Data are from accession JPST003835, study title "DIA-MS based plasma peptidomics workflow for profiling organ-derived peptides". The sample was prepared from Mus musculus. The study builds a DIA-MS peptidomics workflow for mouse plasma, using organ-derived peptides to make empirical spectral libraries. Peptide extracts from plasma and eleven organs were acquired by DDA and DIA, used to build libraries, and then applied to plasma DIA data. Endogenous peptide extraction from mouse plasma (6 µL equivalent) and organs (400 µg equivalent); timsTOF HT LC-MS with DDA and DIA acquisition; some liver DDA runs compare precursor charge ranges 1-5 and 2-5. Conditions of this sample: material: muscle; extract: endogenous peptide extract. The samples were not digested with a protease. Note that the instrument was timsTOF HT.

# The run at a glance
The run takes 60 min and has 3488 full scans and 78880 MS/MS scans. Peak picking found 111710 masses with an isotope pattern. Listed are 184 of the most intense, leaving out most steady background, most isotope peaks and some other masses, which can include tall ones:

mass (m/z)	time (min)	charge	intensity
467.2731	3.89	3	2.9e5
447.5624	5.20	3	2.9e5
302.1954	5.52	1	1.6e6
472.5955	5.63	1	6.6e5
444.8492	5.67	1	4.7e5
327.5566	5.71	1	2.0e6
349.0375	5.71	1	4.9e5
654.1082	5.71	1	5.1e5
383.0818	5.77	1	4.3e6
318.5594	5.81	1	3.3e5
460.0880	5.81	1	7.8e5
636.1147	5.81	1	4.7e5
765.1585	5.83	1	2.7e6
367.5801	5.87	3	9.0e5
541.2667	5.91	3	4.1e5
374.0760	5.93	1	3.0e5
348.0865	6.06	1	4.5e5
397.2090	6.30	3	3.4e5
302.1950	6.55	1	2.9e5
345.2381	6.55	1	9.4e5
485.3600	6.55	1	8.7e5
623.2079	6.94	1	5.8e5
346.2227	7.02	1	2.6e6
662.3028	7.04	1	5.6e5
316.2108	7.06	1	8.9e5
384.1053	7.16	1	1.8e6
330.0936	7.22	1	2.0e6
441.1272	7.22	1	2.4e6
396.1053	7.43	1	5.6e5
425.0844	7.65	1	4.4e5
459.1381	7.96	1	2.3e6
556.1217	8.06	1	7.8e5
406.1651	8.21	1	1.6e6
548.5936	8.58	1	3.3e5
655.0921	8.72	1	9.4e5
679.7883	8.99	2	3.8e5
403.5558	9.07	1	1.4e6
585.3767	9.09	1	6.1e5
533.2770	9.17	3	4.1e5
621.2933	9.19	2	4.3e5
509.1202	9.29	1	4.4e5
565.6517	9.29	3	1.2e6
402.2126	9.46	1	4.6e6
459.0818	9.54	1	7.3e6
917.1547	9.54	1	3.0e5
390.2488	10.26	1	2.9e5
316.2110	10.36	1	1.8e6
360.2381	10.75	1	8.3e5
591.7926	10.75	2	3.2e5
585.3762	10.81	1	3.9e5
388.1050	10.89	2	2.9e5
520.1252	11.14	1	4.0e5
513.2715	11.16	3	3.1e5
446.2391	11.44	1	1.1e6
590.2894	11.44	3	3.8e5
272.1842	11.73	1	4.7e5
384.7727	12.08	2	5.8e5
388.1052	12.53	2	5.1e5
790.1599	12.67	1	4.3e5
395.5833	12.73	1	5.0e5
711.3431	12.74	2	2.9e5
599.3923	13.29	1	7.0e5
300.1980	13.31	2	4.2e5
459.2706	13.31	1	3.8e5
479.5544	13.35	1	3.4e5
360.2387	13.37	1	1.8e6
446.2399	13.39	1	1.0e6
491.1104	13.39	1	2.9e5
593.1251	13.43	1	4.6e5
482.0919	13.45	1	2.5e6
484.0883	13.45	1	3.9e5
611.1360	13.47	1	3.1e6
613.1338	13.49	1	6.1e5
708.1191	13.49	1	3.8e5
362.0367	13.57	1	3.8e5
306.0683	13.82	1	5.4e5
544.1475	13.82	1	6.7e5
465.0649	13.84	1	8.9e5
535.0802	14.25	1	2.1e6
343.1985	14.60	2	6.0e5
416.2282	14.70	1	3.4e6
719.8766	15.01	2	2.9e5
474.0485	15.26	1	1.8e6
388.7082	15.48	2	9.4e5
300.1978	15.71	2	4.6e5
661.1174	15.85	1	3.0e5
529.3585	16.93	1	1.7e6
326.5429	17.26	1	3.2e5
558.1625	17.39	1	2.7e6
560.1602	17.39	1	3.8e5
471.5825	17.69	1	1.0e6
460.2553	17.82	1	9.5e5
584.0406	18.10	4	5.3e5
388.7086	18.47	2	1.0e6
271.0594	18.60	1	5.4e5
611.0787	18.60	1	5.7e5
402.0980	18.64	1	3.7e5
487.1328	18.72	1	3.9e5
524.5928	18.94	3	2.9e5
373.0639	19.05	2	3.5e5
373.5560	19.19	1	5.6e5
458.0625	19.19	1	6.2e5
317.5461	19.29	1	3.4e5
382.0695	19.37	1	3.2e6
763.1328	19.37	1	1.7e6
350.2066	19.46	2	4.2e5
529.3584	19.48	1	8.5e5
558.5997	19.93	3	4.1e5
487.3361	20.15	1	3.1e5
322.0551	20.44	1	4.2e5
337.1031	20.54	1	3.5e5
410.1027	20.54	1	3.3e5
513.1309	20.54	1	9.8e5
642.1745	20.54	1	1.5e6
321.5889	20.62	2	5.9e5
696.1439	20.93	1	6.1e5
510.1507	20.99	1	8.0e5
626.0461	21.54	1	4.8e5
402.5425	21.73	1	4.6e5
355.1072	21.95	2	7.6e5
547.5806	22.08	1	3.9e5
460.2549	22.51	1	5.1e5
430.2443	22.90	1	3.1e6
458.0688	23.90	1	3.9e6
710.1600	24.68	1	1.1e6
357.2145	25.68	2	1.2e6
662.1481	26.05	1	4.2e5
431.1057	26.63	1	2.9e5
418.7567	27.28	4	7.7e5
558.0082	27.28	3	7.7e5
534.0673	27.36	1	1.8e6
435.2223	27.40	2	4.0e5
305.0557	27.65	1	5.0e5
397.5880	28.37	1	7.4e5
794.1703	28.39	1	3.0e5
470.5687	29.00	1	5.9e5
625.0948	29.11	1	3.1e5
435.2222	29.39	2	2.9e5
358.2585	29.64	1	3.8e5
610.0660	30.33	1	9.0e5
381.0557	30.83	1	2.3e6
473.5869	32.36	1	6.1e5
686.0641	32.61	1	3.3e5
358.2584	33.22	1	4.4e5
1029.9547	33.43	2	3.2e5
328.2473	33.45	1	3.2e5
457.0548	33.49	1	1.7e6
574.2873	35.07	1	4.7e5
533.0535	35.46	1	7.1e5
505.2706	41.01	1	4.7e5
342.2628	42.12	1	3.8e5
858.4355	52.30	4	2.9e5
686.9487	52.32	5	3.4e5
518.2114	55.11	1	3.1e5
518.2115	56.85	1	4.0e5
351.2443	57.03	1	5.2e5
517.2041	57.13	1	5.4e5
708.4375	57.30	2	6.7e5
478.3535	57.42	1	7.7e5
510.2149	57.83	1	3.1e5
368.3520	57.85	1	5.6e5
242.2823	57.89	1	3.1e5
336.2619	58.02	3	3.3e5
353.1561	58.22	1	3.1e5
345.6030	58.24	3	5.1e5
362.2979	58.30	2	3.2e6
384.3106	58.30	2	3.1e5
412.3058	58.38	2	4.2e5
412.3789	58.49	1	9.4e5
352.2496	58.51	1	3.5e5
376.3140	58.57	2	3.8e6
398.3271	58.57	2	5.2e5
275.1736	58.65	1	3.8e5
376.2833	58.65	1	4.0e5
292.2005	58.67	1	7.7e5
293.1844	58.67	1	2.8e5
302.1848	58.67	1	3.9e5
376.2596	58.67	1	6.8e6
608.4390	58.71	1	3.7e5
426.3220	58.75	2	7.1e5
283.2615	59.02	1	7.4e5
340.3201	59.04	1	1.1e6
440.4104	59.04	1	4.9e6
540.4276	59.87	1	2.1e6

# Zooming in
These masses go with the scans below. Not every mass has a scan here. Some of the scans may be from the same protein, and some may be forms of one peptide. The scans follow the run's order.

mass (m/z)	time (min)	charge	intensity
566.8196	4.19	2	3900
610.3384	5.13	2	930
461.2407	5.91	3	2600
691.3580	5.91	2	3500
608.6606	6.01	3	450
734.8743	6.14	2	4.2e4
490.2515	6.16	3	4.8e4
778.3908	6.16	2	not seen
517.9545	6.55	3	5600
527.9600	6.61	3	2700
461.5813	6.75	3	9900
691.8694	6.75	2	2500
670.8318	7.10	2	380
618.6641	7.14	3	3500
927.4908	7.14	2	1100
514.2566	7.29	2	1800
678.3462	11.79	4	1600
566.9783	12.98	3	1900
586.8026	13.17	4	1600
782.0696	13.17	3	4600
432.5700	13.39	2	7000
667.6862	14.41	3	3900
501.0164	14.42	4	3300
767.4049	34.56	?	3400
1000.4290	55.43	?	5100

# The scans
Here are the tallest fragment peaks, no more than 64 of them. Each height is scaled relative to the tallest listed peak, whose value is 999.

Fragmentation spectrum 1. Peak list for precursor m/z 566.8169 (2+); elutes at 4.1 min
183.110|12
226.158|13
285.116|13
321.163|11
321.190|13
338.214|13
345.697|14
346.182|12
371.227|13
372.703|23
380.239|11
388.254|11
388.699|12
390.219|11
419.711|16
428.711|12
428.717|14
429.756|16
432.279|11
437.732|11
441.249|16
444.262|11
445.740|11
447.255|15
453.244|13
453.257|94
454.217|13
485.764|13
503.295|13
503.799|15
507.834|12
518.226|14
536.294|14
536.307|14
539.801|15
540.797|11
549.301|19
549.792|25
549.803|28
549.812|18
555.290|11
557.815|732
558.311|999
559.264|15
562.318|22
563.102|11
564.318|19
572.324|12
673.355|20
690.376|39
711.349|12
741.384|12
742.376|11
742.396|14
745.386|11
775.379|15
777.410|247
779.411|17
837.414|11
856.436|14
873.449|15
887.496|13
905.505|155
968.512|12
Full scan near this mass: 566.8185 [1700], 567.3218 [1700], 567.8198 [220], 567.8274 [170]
Hits:
* QVKSQSSQLK (prob. 0.95)
Protein: Svs2 protein (Semg1, Q3B802)
Ions assigned: 321.163 b(6)-NH3(2+), 338.214 b(3)-H2O, 345.697 y(6)(2+), 371.227 y(3)-NH3, 388.254 y(3), 428.711 b(8)-NH3(2+), 453.257 y(8)(2+), 557.815 p-H2O(2+), 558.311 p-NH3(2+), 562.318 y(5), 673.355 y(6)-NH3, 690.376 y(6), 745.386 b(7), 777.410 y(7), 873.449 b(8), 887.496 y(8)-H2O, 905.505 y(8), 968.512 b(9)-H2O

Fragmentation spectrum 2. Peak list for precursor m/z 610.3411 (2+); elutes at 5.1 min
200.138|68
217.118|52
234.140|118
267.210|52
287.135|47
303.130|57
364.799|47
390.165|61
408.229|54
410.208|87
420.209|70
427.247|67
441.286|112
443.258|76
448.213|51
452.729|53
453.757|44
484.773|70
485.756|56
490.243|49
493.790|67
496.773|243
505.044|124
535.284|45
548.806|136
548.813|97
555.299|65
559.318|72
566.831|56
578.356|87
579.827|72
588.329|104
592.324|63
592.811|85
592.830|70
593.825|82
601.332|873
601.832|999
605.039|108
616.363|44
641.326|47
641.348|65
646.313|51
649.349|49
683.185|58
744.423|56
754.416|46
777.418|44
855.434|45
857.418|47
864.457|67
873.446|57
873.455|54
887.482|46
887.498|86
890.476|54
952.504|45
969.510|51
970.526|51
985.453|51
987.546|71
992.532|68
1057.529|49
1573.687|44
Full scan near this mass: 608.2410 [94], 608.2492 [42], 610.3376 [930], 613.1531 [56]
Compared with scan 1, the neutral mass is about 87.05 Da heavier. Recurring here: that scan's b(8). Shifted by that mass, divided by the ion's charge: that scan's y(6) to 777.418 (y(7) here), y(7) to 864.457 (y(8) here), y(8) to 992.532 (y(9) here), y(8)(2+) to 496.773 (y(9)(2+) here).
Hits:
* QVKSQSSQLKS (prob. 0.90)
Protein: Svs2 protein (Semg1, Q3B802)
Ions assigned: 200.138 a(2), 217.118 y(2)-NH3, 303.130 internal SQS, 390.165 internal SQSS, 443.258 b(4), 496.773 y(9)(2+), 548.806 b(10)-H2O(2+), 601.332 p-H2O(2+), 601.832 p-NH3(2+), 641.326 b(6)-NH3, 649.349 y(6), 777.418 y(7), 855.434 b(8)-H2O, 864.457 y(8), 873.446 b(8), 969.510 b(9)-NH3, 992.532 y(9)

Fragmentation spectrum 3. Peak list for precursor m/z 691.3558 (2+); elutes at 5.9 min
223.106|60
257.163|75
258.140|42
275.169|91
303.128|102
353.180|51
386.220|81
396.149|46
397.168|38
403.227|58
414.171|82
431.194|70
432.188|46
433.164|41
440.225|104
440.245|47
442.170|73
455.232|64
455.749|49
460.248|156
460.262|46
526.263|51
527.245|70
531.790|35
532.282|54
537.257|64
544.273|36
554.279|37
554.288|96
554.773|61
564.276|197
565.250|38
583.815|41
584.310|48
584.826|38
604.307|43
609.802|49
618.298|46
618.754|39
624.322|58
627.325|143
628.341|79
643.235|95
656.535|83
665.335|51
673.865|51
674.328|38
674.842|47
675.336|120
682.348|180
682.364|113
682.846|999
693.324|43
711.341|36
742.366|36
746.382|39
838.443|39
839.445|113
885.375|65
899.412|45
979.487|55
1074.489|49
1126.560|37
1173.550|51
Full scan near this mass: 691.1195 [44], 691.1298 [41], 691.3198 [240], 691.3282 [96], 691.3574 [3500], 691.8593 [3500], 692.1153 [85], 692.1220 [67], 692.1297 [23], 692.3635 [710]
Hits:
* QSSQLKSYGQQK (prob. 0.99)
Protein: Svs2 protein (Semg1, Q3B802)
Ions assigned: 258.140 y(2)-NH3, 275.169 y(2), 303.128 b(3), 403.227 y(3), 431.194 b(4), 460.248 y(4), 526.263 b(5)-H2O, 527.245 b(5)-NH3, 531.790 y(9)-NH3(2+), 544.273 b(5), 554.279 b(10)(2+), 583.815 y(10)(2+), 609.802 b(11)-NH3(2+), 618.298 b(11)(2+), 627.325 y(11)(2+), 682.348 p-H2O(2+), 682.846 p-NH3(2+), 693.324 y(6)-NH3, 742.366 b(7)-NH3, 838.443 y(7), 979.487 b(9)

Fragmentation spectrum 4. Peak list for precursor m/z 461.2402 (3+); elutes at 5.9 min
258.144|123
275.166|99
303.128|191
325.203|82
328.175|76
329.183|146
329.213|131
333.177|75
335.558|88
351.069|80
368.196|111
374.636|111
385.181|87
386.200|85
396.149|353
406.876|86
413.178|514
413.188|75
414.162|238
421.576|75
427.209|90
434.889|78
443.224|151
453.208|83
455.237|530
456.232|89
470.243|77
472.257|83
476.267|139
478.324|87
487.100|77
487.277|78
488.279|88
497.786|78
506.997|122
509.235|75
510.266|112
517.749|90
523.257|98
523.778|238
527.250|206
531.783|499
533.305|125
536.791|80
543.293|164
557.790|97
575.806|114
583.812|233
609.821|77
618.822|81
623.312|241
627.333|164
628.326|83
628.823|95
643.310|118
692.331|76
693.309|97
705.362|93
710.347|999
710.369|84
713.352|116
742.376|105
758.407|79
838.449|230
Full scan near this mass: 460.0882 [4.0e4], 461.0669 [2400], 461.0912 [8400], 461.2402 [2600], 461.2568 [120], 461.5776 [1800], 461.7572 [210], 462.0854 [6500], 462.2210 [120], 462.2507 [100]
The same neutral mass as scan 3, at another charge and at about the same time. Shared peaks include that scan's b(3), y(2), y(7), y(10)(2+) and y(11)(2+).
Hits:
* QSSQLKSYGQQK (prob. 0.99)
Protein: Svs2 protein (Semg1, Q3B802)
Ions assigned: 258.144 y(2)-NH3, 275.166 y(2), 303.128 b(3), 328.175 b(6)-NH3(2+), 329.183 internal SQL, 386.200 y(3)-NH3, 413.178 b(4)-H2O, 414.162 b(4)-NH3, 443.224 y(4)-NH3, 455.237 p-H2O(3+), 476.267 y(8)(2+), 527.250 b(5)-NH3, 531.783 y(9)-NH3(2+), 583.812 y(10)(2+), 618.822 y(11)-NH3(2+), 623.312 y(5), 627.333 y(11)(2+), 692.331 y(6)-H2O, 693.309 y(6)-NH3, 710.347 y(6), 742.376 b(7)-NH3, 838.449 y(7)

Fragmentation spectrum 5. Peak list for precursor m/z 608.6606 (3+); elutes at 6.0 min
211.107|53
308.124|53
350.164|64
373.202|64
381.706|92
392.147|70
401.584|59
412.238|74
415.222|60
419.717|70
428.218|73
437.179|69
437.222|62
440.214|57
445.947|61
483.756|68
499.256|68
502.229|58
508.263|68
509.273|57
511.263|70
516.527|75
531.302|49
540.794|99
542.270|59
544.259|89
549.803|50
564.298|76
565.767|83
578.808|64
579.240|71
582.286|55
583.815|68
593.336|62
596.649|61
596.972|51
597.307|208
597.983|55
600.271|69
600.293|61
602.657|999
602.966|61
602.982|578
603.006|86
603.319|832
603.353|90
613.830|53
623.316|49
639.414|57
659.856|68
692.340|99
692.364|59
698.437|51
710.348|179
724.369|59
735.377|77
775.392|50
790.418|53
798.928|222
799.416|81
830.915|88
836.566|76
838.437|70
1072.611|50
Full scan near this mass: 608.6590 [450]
Compared with scan 4, the neutral mass is about 442.26 Da heavier. The peaks in common include scan 4's y(5), y(6), y(7) and y(10)(2+).
Hits:
* QVKSQSSQLKSYGQQK (prob. 0.99)
Protein: Svs2 protein (Semg1, Q3B802)
Ions assigned: 211.107 b(2)-NH3, 308.124 internal SYG, 373.202 b(7)(2+), 419.717 y(7)(2+), 428.218 b(8)-H2O(2+), 437.222 b(8)(2+), 583.815 y(10)(2+), 602.657 p-H2O(3+), 602.982 p-NH3(3+), 603.319 p-NH3(3+)+i, 623.316 y(5), 692.340 y(6)-H2O, 710.348 y(6), 775.392 b(14)(2+), 790.418 y(14)-NH3(2+), 798.928 y(14)(2+), 830.915 b(15)-NH3(2+), 838.437 y(7)

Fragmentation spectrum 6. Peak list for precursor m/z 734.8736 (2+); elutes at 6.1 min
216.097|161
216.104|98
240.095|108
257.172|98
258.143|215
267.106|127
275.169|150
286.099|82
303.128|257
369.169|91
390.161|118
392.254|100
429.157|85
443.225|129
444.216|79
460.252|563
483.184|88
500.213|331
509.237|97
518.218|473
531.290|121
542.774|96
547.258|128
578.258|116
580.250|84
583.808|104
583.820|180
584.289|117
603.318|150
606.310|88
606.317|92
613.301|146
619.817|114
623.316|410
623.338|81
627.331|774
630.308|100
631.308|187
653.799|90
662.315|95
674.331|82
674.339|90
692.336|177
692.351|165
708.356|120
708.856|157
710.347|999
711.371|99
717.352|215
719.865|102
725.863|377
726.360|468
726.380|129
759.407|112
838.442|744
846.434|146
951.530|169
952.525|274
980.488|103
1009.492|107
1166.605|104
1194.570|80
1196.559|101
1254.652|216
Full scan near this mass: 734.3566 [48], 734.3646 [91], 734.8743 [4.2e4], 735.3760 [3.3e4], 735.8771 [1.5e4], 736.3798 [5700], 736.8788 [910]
Against scan 4, this peptide measures about 87.03 Da heavier. Recurring here: that scan's y(2), y(5), y(6), y(7), y(10)(2+) and y(11)(2+). Moved by the same mass: that scan's b(3) to 390.161 (b(4) here).
Hits:
* SQSSQLKSYGQQK (prob. 0.99)
Protein: Svs2 protein (Semg1, Q3B802)
Ions assigned: 216.097 b(2), 258.143 y(2)-NH3, 275.169 y(2), 286.099 b(3)-NH3, 303.128 b(3), 390.161 b(4), 443.225 y(4)-NH3, 460.252 y(4), 500.213 b(5)-H2O, 518.218 b(5), 531.290 y(9)-H2O(2+), 583.808 y(10)(2+), 613.301 b(6)-H2O, 623.316 y(5), 627.331 y(11)(2+), 631.308 b(6), 692.336 y(6)-H2O, 710.347 y(6), 725.863 p-H2O(2+), 726.360 p-NH3(2+), 759.407 b(7), 838.442 y(7), 846.434 b(8), 951.530 y(8), 1009.492 b(9), 1166.605 y(10), 1194.570 b(11)

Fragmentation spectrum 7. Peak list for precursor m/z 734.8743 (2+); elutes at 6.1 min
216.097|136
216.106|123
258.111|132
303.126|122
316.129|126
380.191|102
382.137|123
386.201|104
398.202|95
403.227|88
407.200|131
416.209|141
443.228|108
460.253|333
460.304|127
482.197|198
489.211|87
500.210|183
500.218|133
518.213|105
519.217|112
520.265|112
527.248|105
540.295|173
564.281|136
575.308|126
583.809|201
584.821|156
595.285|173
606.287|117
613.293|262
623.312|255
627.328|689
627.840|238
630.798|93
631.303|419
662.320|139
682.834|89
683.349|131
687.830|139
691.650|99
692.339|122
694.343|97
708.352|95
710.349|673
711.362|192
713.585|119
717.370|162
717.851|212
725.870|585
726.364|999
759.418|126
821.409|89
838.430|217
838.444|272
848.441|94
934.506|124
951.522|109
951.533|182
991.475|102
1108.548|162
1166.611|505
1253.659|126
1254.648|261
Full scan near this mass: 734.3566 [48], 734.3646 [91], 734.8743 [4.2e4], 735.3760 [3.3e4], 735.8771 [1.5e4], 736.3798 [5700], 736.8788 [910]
Same precursor as scan 6 and at about the same time. The peaks in common include that scan's y(4), y(5), y(6), y(7), y(8), y(10), y(10)(2+) and y(11)(2+).
Hits:
* SQSSQLKSYGQQK (prob. 0.99)
Protein: Svs2 protein (Semg1, Q3B802)
Ions assigned: 216.097 b(2), 303.126 b(3), 386.201 y(3)-NH3, 403.227 y(3), 416.209 internal SSQL, 443.228 y(4)-NH3, 460.253 y(4), 500.210 b(5)-H2O, 518.213 b(5), 540.295 y(9)(2+), 575.308 y(10)-NH3(2+), 583.809 y(10)(2+), 606.287 y(5)-NH3, 613.293 b(6)-H2O, 623.312 y(5), 627.328 y(11)(2+), 631.303 b(6), 682.834 y(12)-NH3(2+), 692.339 y(6)-H2O, 710.349 y(6), 725.870 p-H2O(2+), 726.364 p-NH3(2+), 821.409 y(7)-NH3, 838.444 y(7), 934.506 y(8)-NH3, 951.522 y(8), 991.475 b(9)-H2O, 1166.611 y(10), 1253.659 y(11)

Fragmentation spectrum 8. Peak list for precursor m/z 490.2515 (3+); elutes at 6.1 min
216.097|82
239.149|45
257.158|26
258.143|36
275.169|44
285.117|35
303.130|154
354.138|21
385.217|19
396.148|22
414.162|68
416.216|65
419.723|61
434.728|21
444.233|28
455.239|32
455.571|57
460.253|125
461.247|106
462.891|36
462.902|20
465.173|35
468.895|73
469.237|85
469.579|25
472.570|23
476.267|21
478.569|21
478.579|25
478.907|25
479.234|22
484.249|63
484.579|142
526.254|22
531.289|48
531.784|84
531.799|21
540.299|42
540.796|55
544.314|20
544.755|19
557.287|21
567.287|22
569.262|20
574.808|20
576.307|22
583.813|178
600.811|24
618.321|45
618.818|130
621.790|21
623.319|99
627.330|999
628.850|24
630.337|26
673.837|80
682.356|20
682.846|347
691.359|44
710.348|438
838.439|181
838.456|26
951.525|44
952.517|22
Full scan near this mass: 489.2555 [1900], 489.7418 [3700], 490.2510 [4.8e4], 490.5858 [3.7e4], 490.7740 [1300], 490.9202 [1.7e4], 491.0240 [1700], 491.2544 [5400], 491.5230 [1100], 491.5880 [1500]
The same neutral mass as scan 6, at another charge and at about the same time. Recurring here: scan 6's y(2), y(4), y(5), y(6), y(7), y(8), y(10)(2+) and y(11)(2+).
Hits:
* SQSSQLKSYGQQK (prob. 0.99)
Protein: Svs2 protein (Semg1, Q3B802)
Ions assigned: 216.097 b(2), 258.143 y(2)-NH3, 275.169 y(2), 285.117 b(3)-H2O, 303.130 b(3), 385.217 y(3)-H2O, 416.216 internal SSQL, 419.723 y(7)(2+), 460.253 y(4), 476.267 y(8)(2+), 484.249 p-H2O(3+), 484.579 p-NH3(3+), 531.289 y(9)-H2O(2+), 531.784 y(9)-NH3(2+), 540.299 y(9)(2+), 574.808 y(10)-H2O(2+), 583.813 y(10)(2+), 618.321 y(11)-H2O(2+), 618.818 y(11)-NH3(2+), 623.319 y(5), 627.330 y(11)(2+), 682.356 y(12)-H2O(2+), 682.846 y(12)-NH3(2+), 691.359 y(12)(2+), 710.348 y(6), 838.439 y(7), 951.525 y(8)

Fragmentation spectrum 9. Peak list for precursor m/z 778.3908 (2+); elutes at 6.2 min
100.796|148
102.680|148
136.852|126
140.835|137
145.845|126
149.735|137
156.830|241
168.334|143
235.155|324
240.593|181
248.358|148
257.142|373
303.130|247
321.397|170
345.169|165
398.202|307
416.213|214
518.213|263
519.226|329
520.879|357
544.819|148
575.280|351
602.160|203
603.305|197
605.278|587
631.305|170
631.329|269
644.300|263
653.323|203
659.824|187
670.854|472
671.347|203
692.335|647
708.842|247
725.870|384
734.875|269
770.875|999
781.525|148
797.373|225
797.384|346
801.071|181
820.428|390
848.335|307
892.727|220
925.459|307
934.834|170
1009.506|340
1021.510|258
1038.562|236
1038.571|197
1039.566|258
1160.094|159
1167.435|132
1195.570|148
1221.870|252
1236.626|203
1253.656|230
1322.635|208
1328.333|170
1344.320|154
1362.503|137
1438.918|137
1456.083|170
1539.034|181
Relative to scan 7, this peptide measures about 87.03 Da heavier. The peaks in common include scan 7's b(3), b(5) and b(6). Moved by the same mass, divided by the ion's charge: that scan's y(6) to 797.384 (y(7) here), y(7) to 925.459 (y(8) here), y(8) to 1038.562 (y(9) here), y(10) to 1253.656 (y(11) here), y(11)(2+) to 670.854 (y(12)(2+) here).
Hits:
* SQSSQLKSYGQQKS (prob. 0.99)
Protein: Svs2 protein (Semg1, Q3B802)
Ions assigned: 303.130 b(3), 416.213 internal SSQL, 518.213 b(5), 631.305 b(6), 670.854 y(12)(2+), 692.335 y(6)-H2O, 725.870 b(13)(2+), 734.875 y(13)(2+), 797.384 y(7), 925.459 y(8), 1009.506 b(9), 1038.562 y(9), 1039.566 y(9)+i, 1236.626 y(11)-NH3, 1253.656 y(11), 1322.635 b(12)

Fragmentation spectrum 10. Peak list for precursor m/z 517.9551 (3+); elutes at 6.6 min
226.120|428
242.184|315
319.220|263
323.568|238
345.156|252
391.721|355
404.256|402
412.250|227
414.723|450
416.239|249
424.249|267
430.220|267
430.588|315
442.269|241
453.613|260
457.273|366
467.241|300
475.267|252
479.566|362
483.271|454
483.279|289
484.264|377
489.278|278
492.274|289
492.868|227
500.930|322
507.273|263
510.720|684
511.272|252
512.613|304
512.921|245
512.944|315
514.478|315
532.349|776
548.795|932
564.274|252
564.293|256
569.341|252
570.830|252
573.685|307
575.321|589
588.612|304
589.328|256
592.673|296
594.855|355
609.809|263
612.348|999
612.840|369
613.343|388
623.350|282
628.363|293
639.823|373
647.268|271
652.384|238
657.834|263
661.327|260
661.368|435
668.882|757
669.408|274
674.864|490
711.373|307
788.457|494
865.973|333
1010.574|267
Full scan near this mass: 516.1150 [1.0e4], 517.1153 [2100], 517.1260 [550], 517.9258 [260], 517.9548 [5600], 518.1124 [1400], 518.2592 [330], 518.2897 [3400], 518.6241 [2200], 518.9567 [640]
Hits:
* SQLKSYGQQKSLKG (prob. 0.99)
Protein: Svs2 protein (Semg1, Q3B802)
Ions assigned: 404.256 y(4), 457.273 b(4), 532.349 y(5), 609.809 b(11)-NH3(2+), 612.348 y(11)(2+), 668.882 y(12)(2+), 674.864 b(12)(2+), 788.457 y(7)

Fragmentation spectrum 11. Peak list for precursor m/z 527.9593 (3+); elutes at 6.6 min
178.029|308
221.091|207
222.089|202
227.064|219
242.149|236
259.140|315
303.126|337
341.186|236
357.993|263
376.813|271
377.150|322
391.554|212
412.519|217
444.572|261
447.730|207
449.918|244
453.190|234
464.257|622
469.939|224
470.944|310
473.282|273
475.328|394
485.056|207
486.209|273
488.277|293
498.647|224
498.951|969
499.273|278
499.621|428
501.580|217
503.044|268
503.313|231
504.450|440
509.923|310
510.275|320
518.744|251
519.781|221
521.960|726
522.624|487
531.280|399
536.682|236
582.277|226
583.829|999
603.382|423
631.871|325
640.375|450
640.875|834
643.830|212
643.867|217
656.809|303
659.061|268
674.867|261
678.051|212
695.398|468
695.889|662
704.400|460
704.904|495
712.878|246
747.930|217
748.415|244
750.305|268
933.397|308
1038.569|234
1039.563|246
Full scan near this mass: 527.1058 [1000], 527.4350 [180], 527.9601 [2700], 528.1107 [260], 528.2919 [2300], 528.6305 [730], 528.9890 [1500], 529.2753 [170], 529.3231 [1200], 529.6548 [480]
Hits:
* SSQLKSYGQQKSLK (prob. 0.99)
Protein: Svs2 protein (Semg1, Q3B802)
Ions assigned: 303.126 b(3), 469.939 y(12)(3+), 475.328 y(4), 498.951 y(13)(3+), 519.781 y(9)(2+), 521.960 p-H2O(3+), 583.829 y(10)(2+), 603.382 y(5), 631.871 y(11)-NH3(2+), 640.375 y(11)(2+), 695.398 y(12)-H2O(2+), 695.889 y(12)-NH3(2+), 704.400 y(12)(2+), 704.904 y(12)(2+)+i, 747.930 y(13)(2+), 1038.569 y(9)

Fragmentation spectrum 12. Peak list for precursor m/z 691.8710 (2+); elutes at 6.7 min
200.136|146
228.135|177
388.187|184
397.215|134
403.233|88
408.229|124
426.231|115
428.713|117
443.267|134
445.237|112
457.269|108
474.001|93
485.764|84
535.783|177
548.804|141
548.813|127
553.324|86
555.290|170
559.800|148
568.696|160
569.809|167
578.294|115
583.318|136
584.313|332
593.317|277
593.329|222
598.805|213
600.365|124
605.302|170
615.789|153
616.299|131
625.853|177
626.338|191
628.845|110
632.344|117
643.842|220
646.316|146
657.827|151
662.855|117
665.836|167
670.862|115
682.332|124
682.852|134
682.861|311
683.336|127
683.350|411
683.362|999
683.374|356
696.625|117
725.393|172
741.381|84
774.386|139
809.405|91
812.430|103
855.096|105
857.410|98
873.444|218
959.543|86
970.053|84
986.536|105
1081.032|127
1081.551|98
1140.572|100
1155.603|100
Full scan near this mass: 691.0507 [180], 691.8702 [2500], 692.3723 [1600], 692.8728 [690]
Against scan 2, this peptide measures about 163.06 Da heavier. The peaks in common include that scan's b(4) and b(8). Moved by the same mass, divided by the ion's charge: that scan's y(9) to 1155.603 (y(10) here), y(9)(2+) to 578.294 (y(10)(2+) here).
Hits:
* QVKSQSSQLKSY (prob. 0.99)
Protein: Svs2 protein (Semg1, Q3B802)
Ions assigned: 200.136 a(2), 228.135 b(2), 397.215 y(3), 426.231 b(4)-NH3, 428.713 b(8)-NH3(2+), 443.267 b(4), 548.813 b(10)-H2O(2+), 553.324 b(5)-H2O, 578.294 y(10)(2+), 682.861 p-H2O(2+), 683.350 p-NH3(2+), 725.393 y(6), 812.430 y(7), 873.444 b(8), 986.536 b(9), 1155.603 y(10)

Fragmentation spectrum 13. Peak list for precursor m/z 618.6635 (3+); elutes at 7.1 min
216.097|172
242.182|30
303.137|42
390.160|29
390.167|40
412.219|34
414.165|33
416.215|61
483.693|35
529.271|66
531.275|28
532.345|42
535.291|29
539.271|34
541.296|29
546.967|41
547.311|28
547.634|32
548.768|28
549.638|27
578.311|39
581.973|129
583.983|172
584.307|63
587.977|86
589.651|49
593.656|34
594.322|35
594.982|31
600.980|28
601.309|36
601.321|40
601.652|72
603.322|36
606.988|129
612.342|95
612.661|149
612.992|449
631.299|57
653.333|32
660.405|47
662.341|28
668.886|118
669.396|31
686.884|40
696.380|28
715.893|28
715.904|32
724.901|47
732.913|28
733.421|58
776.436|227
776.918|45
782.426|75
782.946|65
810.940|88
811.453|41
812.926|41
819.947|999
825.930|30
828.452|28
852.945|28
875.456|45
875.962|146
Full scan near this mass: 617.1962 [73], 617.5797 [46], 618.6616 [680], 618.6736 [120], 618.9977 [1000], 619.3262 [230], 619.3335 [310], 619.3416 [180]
Against scan 10, this peptide measures about 302.13 Da heavier. The peaks in common include that scan's y(5), y(11)(2+) and y(12)(2+). Moved by the same mass, divided by the ion's charge: that scan's b(12)(2+) to 825.930 (b(15)(2+) here).
Hits:
* SQSSQLKSYGQQKSLKG (prob. 0.99)
Protein: Svs2 protein (Semg1, Q3B802)
Ions assigned: 216.097 b(2), 390.160 b(4), 416.215 internal SSQL, 532.345 y(5), 546.967 y(15)(3+), 589.651 y(16)(3+), 612.342 y(11)(2+), 612.661 p-H2O(3+), 612.992 p-NH3(3+), 631.299 b(6), 660.405 y(6), 668.886 y(12)(2+), 732.913 y(13)(2+), 776.436 y(14)(2+), 810.940 y(15)-H2O(2+), 819.947 y(15)(2+), 825.930 b(15)(2+), 828.452 y(8)-NH3, 875.456 y(16)-NH3(2+)

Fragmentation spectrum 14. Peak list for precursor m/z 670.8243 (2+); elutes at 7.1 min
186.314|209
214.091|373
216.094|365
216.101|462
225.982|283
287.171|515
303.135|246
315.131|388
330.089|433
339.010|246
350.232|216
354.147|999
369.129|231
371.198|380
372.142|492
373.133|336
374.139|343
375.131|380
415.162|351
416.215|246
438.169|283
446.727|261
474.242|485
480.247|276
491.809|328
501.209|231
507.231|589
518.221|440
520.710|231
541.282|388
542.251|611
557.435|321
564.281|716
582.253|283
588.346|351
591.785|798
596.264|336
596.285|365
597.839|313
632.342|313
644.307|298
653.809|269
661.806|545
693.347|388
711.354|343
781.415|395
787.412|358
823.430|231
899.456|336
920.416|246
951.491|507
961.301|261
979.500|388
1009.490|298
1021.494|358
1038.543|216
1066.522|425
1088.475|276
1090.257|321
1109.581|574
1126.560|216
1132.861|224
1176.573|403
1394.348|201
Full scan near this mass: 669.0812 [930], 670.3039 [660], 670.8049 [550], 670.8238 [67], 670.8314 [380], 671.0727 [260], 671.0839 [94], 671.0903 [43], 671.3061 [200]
Compared with scan 6, the neutral mass is about 128.10 Da lighter. The peaks in common include scan 6's b(2), b(3), b(5) and b(9). Shifted by that mass: scan 6's y(6) to 582.253 (y(5) here), y(8) to 823.430 (y(7) here).
Hits:
* SQSSQLKSYGQQ (prob. 0.99)
Protein: Svs2 protein (Semg1, Q3B802)
Ions assigned: 216.101 b(2), 303.135 b(3), 315.131 y(3)-NH3, 371.198 b(7)-H2O(2+), 373.133 b(4)-NH3, 416.215 internal SSQL, 518.221 b(5), 582.253 y(5), 823.430 y(7), 951.491 y(8), 1009.490 b(9), 1021.494 y(9)-NH3, 1066.522 b(10), 1176.573 b(11)-H2O

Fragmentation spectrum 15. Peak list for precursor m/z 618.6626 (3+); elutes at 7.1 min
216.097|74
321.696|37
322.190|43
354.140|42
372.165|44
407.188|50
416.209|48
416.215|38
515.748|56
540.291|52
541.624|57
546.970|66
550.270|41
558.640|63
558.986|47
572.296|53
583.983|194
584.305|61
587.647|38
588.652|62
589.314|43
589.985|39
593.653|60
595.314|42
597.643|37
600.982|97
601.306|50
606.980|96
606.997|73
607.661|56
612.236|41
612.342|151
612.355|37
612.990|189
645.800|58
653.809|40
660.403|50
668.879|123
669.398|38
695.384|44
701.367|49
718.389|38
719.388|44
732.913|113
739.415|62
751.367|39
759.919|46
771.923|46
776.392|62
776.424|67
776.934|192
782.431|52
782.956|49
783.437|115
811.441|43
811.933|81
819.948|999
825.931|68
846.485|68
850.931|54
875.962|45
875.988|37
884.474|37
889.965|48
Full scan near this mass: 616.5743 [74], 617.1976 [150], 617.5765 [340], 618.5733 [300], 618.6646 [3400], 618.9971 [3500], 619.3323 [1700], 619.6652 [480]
The same precursor as scan 13 and at about the same time. Shared peaks include that scan's b(2), b(15)(2+), y(6), y(11)(2+), y(12)(2+), y(13)(2+), y(14)(2+) and y(15)(2+).
Hits:
* SQSSQLKSYGQQKSLKG (prob. 0.99)
Protein: Svs2 protein (Semg1, Q3B802)
Ions assigned: 216.097 b(2), 321.696 y(6)-H2O(2+), 322.190 y(6)-NH3(2+), 416.215 internal SSQL, 612.342 y(11)(2+), 612.990 p-NH3(3+), 660.403 y(6), 668.879 y(12)(2+), 732.913 y(13)(2+), 776.424 y(14)(2+), 811.441 y(15)-NH3(2+), 819.948 y(15)(2+), 825.931 b(15)(2+), 889.965 b(16)(2+)

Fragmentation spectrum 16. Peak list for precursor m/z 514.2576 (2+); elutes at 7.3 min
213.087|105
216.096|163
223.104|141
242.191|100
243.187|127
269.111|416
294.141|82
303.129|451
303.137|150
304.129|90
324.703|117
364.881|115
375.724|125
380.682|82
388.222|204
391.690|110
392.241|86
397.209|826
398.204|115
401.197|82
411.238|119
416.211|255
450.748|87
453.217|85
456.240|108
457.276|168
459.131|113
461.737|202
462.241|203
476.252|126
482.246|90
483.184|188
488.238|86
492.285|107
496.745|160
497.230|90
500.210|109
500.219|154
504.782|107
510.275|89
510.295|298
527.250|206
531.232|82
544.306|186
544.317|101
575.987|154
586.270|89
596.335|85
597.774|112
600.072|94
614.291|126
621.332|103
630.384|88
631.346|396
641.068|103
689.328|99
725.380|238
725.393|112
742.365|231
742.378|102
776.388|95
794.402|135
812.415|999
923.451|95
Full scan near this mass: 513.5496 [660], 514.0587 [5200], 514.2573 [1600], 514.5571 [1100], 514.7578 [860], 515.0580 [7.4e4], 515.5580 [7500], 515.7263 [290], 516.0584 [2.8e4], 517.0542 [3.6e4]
Relative to scan 14, the neutral mass is about 313.13 Da lighter. Shared peaks include scan 14's b(2) and b(3). Moved by the same mass: scan 14's y(7) to 510.295 (y(4) here).
Hits:
* SQSSQLKSY (prob. 0.99)
Protein: Svs2 protein (Semg1, Q3B802)
Ions assigned: 216.096 b(2), 269.111 y(2), 303.129 b(3), 397.209 y(3), 398.204 y(7)-NH3(2+), 416.211 internal SSQL, 457.276 internal SQLK, 461.737 y(8)-H2O(2+), 462.241 y(8)-H2O(2+)+i, 492.285 y(4)-H2O, 500.210 b(5)-H2O, 510.295 y(4), 621.332 y(5)-NH3, 725.380 y(6), 742.378 b(7)-NH3, 794.402 y(7)-H2O, 812.415 y(7), 923.451 y(8)-NH3

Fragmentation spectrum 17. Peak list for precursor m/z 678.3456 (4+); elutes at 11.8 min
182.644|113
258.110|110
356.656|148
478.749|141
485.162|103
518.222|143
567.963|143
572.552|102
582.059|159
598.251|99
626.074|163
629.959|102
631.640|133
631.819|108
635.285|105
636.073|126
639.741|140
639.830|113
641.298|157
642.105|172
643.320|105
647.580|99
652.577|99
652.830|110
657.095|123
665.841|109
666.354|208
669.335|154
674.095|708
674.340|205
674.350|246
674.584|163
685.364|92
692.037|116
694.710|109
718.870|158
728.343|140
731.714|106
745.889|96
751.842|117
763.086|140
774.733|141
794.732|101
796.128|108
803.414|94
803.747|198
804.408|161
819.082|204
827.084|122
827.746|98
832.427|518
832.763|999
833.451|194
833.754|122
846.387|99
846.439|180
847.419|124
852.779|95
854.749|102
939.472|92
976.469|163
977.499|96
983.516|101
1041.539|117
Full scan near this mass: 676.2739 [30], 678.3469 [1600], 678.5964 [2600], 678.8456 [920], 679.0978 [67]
Hits:
* SQSSQLKSYGQQKSLKGFSQQTQH (prob. 0.90)
Protein: Svs2 protein (Semg1, Q3B802)
Ions assigned: 518.222 b(5), 567.963 y(15)(3+), 641.298 y(5), 674.095 p-NH3(4+), 674.340 p-NH3(4+)+i, 674.350 p-NH3(4+)+i, 728.343 y(6), 731.714 y(19)(3+), 803.414 y(21)(3+), 803.747 y(21)(3+)+i, 832.427 y(22)(3+), 832.763 y(22)(3+)+i, 846.439 b(8), 976.469 y(17)(2+), 983.516 b(18)-NH3(2+)

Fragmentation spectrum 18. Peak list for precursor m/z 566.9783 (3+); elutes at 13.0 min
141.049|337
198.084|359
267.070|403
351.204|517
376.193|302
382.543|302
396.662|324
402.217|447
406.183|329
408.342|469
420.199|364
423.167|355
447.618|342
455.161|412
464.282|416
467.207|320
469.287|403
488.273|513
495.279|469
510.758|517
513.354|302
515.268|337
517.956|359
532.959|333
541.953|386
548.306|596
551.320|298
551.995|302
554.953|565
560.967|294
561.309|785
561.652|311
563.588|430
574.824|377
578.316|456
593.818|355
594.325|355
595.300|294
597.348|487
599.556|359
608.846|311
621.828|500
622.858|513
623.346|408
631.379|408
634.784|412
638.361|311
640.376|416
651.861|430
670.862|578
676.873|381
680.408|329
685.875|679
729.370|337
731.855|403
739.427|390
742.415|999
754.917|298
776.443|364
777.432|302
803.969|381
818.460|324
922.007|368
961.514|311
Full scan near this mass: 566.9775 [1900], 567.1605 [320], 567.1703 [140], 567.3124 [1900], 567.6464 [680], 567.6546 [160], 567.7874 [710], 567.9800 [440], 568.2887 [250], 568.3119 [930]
Against scan 10, the neutral mass is about 147.07 Da heavier. Moved by the same mass, divided by the ion's charge: scan 10's y(4) to 551.320 (y(5) here), y(11)(2+) to 685.875 (y(12)(2+) here), y(12)(2+) to 742.415 (y(13)(2+) here).
Hits:
* SQLKSYGQQKSLKGF (prob. 0.99)
Protein: Svs2 protein (Semg1, Q3B802)
Ions assigned: 198.084 b(2)-H2O, 351.204 y(3), 464.282 y(4), 488.273 y(9)-NH3(2+), 495.279 y(13)(3+), 510.758 b(9)(2+), 551.320 y(5), 560.967 p-H2O(3+), 561.309 p-NH3(3+), 578.316 y(10)(2+), 621.828 y(11)(2+), 676.873 y(12)-H2O(2+), 685.875 y(12)(2+), 742.415 y(13)(2+)

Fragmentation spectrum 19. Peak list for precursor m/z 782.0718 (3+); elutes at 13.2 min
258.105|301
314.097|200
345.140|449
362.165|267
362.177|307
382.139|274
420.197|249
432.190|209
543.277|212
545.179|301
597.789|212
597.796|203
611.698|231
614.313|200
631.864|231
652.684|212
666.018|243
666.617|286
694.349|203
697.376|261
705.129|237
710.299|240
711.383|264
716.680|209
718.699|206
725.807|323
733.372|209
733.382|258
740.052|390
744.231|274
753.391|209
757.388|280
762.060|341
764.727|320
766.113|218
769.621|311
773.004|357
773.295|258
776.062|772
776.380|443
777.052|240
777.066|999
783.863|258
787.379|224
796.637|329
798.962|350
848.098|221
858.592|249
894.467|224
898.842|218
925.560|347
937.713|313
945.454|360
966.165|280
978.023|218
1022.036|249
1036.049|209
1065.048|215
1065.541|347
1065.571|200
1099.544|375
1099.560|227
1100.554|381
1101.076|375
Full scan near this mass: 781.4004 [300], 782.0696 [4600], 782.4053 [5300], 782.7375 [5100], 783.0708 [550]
Hits:
* SQSSQLKSYGQQKSLKGFSQQ (prob. 0.90)
Protein: Svs2 protein (Semg1, Q3B802)
Ions assigned: 258.105 y(2)-NH3, 345.140 y(3)-NH3, 362.165 y(3), 597.789 b(11)(2+), 694.349 y(6), 776.062 p-H2O(3+), 894.467 y(8), 978.023 y(17)(2+), 1065.048 y(19)(2+), 1065.541 y(19)(2+)+i, 1099.560 b(20)(2+)

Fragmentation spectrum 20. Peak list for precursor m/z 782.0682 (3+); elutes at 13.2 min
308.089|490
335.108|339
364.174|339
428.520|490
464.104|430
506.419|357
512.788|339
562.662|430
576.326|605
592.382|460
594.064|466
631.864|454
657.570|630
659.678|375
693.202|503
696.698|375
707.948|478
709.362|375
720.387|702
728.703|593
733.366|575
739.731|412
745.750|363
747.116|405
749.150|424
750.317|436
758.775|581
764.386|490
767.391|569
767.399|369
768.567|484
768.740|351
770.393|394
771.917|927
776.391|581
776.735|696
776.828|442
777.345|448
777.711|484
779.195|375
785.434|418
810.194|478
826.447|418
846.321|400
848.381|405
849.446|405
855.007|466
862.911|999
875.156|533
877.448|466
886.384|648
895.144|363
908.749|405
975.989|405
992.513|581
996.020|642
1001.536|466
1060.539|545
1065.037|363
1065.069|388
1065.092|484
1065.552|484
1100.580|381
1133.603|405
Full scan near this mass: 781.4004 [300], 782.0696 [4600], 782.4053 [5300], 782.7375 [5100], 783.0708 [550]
Hits:
* SQSSQLKSYGQQKSLKGFSQQ (prob. 0.60)
* something unlisted (prob. 0.40)
Protein: Svs2 protein (Semg1, Q3B802), if the peptide is right
Ions assigned: 776.391 p-NH3(3+), 877.448 y(8)-NH3, 1065.037 y(19)(2+), 1133.603 y(10)-NH3

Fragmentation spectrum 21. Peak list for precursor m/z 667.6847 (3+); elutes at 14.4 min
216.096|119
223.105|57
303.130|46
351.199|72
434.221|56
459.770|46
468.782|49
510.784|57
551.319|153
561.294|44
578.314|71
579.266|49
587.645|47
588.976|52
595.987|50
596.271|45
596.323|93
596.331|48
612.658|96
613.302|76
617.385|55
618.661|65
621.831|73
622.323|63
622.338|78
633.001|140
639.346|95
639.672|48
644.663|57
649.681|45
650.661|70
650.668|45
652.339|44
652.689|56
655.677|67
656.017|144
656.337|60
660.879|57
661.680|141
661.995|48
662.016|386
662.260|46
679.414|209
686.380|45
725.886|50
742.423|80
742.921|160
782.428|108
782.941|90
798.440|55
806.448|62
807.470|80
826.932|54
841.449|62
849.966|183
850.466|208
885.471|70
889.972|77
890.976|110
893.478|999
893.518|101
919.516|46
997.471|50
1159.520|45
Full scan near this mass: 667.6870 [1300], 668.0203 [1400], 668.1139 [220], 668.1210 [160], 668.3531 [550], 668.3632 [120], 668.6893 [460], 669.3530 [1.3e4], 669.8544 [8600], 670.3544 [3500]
Compared with scan 13, this peptide measures about 147.06 Da heavier. The peaks in common include scan 13's b(2). Moved by the same mass, divided by the ion's charge: that scan's y(5) to 679.414 (y(6) here), y(6) to 807.470 (y(7) here), y(12)(2+) to 742.423 (y(13)(2+) here), y(13)(2+) to 806.448 (y(14)(2+) here), y(14)(2+) to 849.966 (y(15)(2+) here).
Hits:
* SQSSQLKSYGQQKSLKGF (prob. 0.99)
Protein: Svs2 protein (Semg1, Q3B802)
Ions assigned: 216.096 b(2), 223.105 y(2), 303.130 b(3), 351.199 y(3), 551.319 y(5), 578.314 y(10)(2+), 595.987 y(16)(3+), 596.323 y(16)(3+)+i, 613.302 b(6)-H2O, 621.831 y(11)(2+), 622.338 y(11)(2+)+i, 661.680 p-H2O(3+), 662.016 p-NH3(3+), 679.414 y(6), 742.423 y(13)(2+), 806.448 y(14)(2+), 807.470 y(7), 841.449 y(15)-NH3(2+), 849.966 y(15)(2+), 850.466 y(15)(2+)+i, 889.972 b(16)(2+), 893.478 y(16)(2+)

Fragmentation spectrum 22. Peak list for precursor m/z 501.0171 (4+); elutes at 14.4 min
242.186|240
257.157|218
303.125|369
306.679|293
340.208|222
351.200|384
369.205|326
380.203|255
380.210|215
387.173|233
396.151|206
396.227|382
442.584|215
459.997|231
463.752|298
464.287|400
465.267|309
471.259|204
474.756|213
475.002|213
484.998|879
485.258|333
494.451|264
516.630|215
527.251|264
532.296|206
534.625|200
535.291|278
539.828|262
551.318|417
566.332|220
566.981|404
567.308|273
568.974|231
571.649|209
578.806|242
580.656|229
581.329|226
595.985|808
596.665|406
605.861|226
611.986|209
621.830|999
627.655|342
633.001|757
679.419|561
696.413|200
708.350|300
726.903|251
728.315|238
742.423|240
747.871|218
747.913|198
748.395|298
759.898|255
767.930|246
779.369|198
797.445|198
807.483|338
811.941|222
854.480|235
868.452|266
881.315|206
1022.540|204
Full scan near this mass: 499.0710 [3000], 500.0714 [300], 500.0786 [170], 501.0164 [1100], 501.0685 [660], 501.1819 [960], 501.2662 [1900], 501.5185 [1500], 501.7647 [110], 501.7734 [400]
Same neutral mass as scan 21, in a different charge state and at about the same time. The peaks in common include that scan's b(3), y(3), y(5), y(6), y(7), y(11)(2+), y(13)(2+) and y(16)(3+).
Hits:
* SQSSQLKSYGQQKSLKGF (prob. 0.99)
Protein: Svs2 protein (Semg1, Q3B802)
Ions assigned: 303.125 b(3), 340.208 y(6)(2+), 351.200 y(3), 380.203 b(7)(2+), 464.287 y(4), 551.318 y(5), 566.981 y(15)(3+), 595.985 y(16)(3+), 621.830 y(11)(2+), 679.419 y(6), 742.423 y(13)(2+), 797.445 y(14)-H2O(2+), 807.483 y(7)

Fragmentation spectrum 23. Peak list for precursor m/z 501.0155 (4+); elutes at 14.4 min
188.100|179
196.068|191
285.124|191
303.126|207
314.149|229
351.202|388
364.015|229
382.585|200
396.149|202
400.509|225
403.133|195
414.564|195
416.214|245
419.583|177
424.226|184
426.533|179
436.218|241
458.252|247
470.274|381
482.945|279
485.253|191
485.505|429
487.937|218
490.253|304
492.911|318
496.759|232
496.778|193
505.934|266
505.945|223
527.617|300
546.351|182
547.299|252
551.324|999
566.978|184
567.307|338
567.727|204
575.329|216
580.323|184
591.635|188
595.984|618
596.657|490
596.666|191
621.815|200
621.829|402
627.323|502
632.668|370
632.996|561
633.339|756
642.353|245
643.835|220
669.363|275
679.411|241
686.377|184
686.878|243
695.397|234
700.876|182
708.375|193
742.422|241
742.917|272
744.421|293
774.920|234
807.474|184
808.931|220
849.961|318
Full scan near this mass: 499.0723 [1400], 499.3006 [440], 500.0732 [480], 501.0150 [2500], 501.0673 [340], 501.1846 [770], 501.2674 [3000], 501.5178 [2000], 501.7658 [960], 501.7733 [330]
The same neutral mass as scan 21, in a different charge state and at about the same time. The peaks in common include scan 21's y(3), y(5), y(6), y(7), y(11)(2+), y(13)(2+), y(15)(2+) and y(16)(3+).
Hits:
* SQSSQLKSYGQQKSLKGF (prob. 0.99)
Protein: Svs2 protein (Semg1, Q3B802)
Ions assigned: 188.100 a(2), 285.124 b(3)-H2O, 303.126 b(3), 351.202 y(3), 416.214 internal SSQL, 436.218 internal KSYG, 496.759 p-NH3(4+), 496.778 y(9)(2+), 551.324 y(5), 566.978 y(15)(3+), 567.307 y(15)(3+)+i, 595.984 y(16)(3+), 621.829 y(11)(2+), 679.411 y(6), 742.422 y(13)(2+), 742.917 y(13)(2+)+i, 807.474 y(7), 849.961 y(15)(2+)

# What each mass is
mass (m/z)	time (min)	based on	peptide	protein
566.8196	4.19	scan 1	QVKSQSSQLK	Semg1
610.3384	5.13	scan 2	QVKSQSSQLKS	Semg1
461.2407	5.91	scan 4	QSSQLKSYGQQK	Semg1
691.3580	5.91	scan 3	QSSQLKSYGQQK	Semg1
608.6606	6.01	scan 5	QVKSQSSQLKSYGQQK	Semg1
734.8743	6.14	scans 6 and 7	SQSSQLKSYGQQK	Semg1
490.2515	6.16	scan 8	SQSSQLKSYGQQK	Semg1
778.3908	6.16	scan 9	SQSSQLKSYGQQKS	Semg1
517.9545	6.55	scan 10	SQLKSYGQQKSLKG	Semg1
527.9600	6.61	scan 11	SSQLKSYGQQKSLK	Semg1
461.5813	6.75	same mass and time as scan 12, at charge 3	QVKSQSSQLKSY	Semg1
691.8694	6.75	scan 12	QVKSQSSQLKSY	Semg1
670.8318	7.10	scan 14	SQSSQLKSYGQQ	Semg1
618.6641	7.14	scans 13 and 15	SQSSQLKSYGQQKSLKG	Semg1
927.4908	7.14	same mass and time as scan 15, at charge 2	SQSSQLKSYGQQKSLKG	Semg1
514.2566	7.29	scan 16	SQSSQLKSY	Semg1
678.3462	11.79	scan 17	SQSSQLKSYGQQKSLKGFSQQTQH	Semg1
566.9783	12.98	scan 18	SQLKSYGQQKSLKGF	Semg1
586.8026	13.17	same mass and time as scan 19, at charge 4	SQSSQLKSYGQQKSLKGFSQQ	Semg1
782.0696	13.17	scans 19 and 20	SQSSQLKSYGQQKSLKGFSQQ	Semg1
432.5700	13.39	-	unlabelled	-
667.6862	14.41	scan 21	SQSSQLKSYGQQKSLKGF	Semg1
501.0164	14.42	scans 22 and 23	SQSSQLKSYGQQKSLKGF	Semg1
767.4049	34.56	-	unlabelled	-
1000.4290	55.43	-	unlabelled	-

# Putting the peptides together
- Scans 1, 2, 3, 4, 5, 6, 7, 8, 9, 10, 11, 12, 13, 14, 15, 16, 17, 18, 19, 21, 22 and 23: 16 peptides of Svs2 protein (Semg1, Q3B802). These scans cover residues 256-282 of its 409 residues. Scan 20 may belong here too.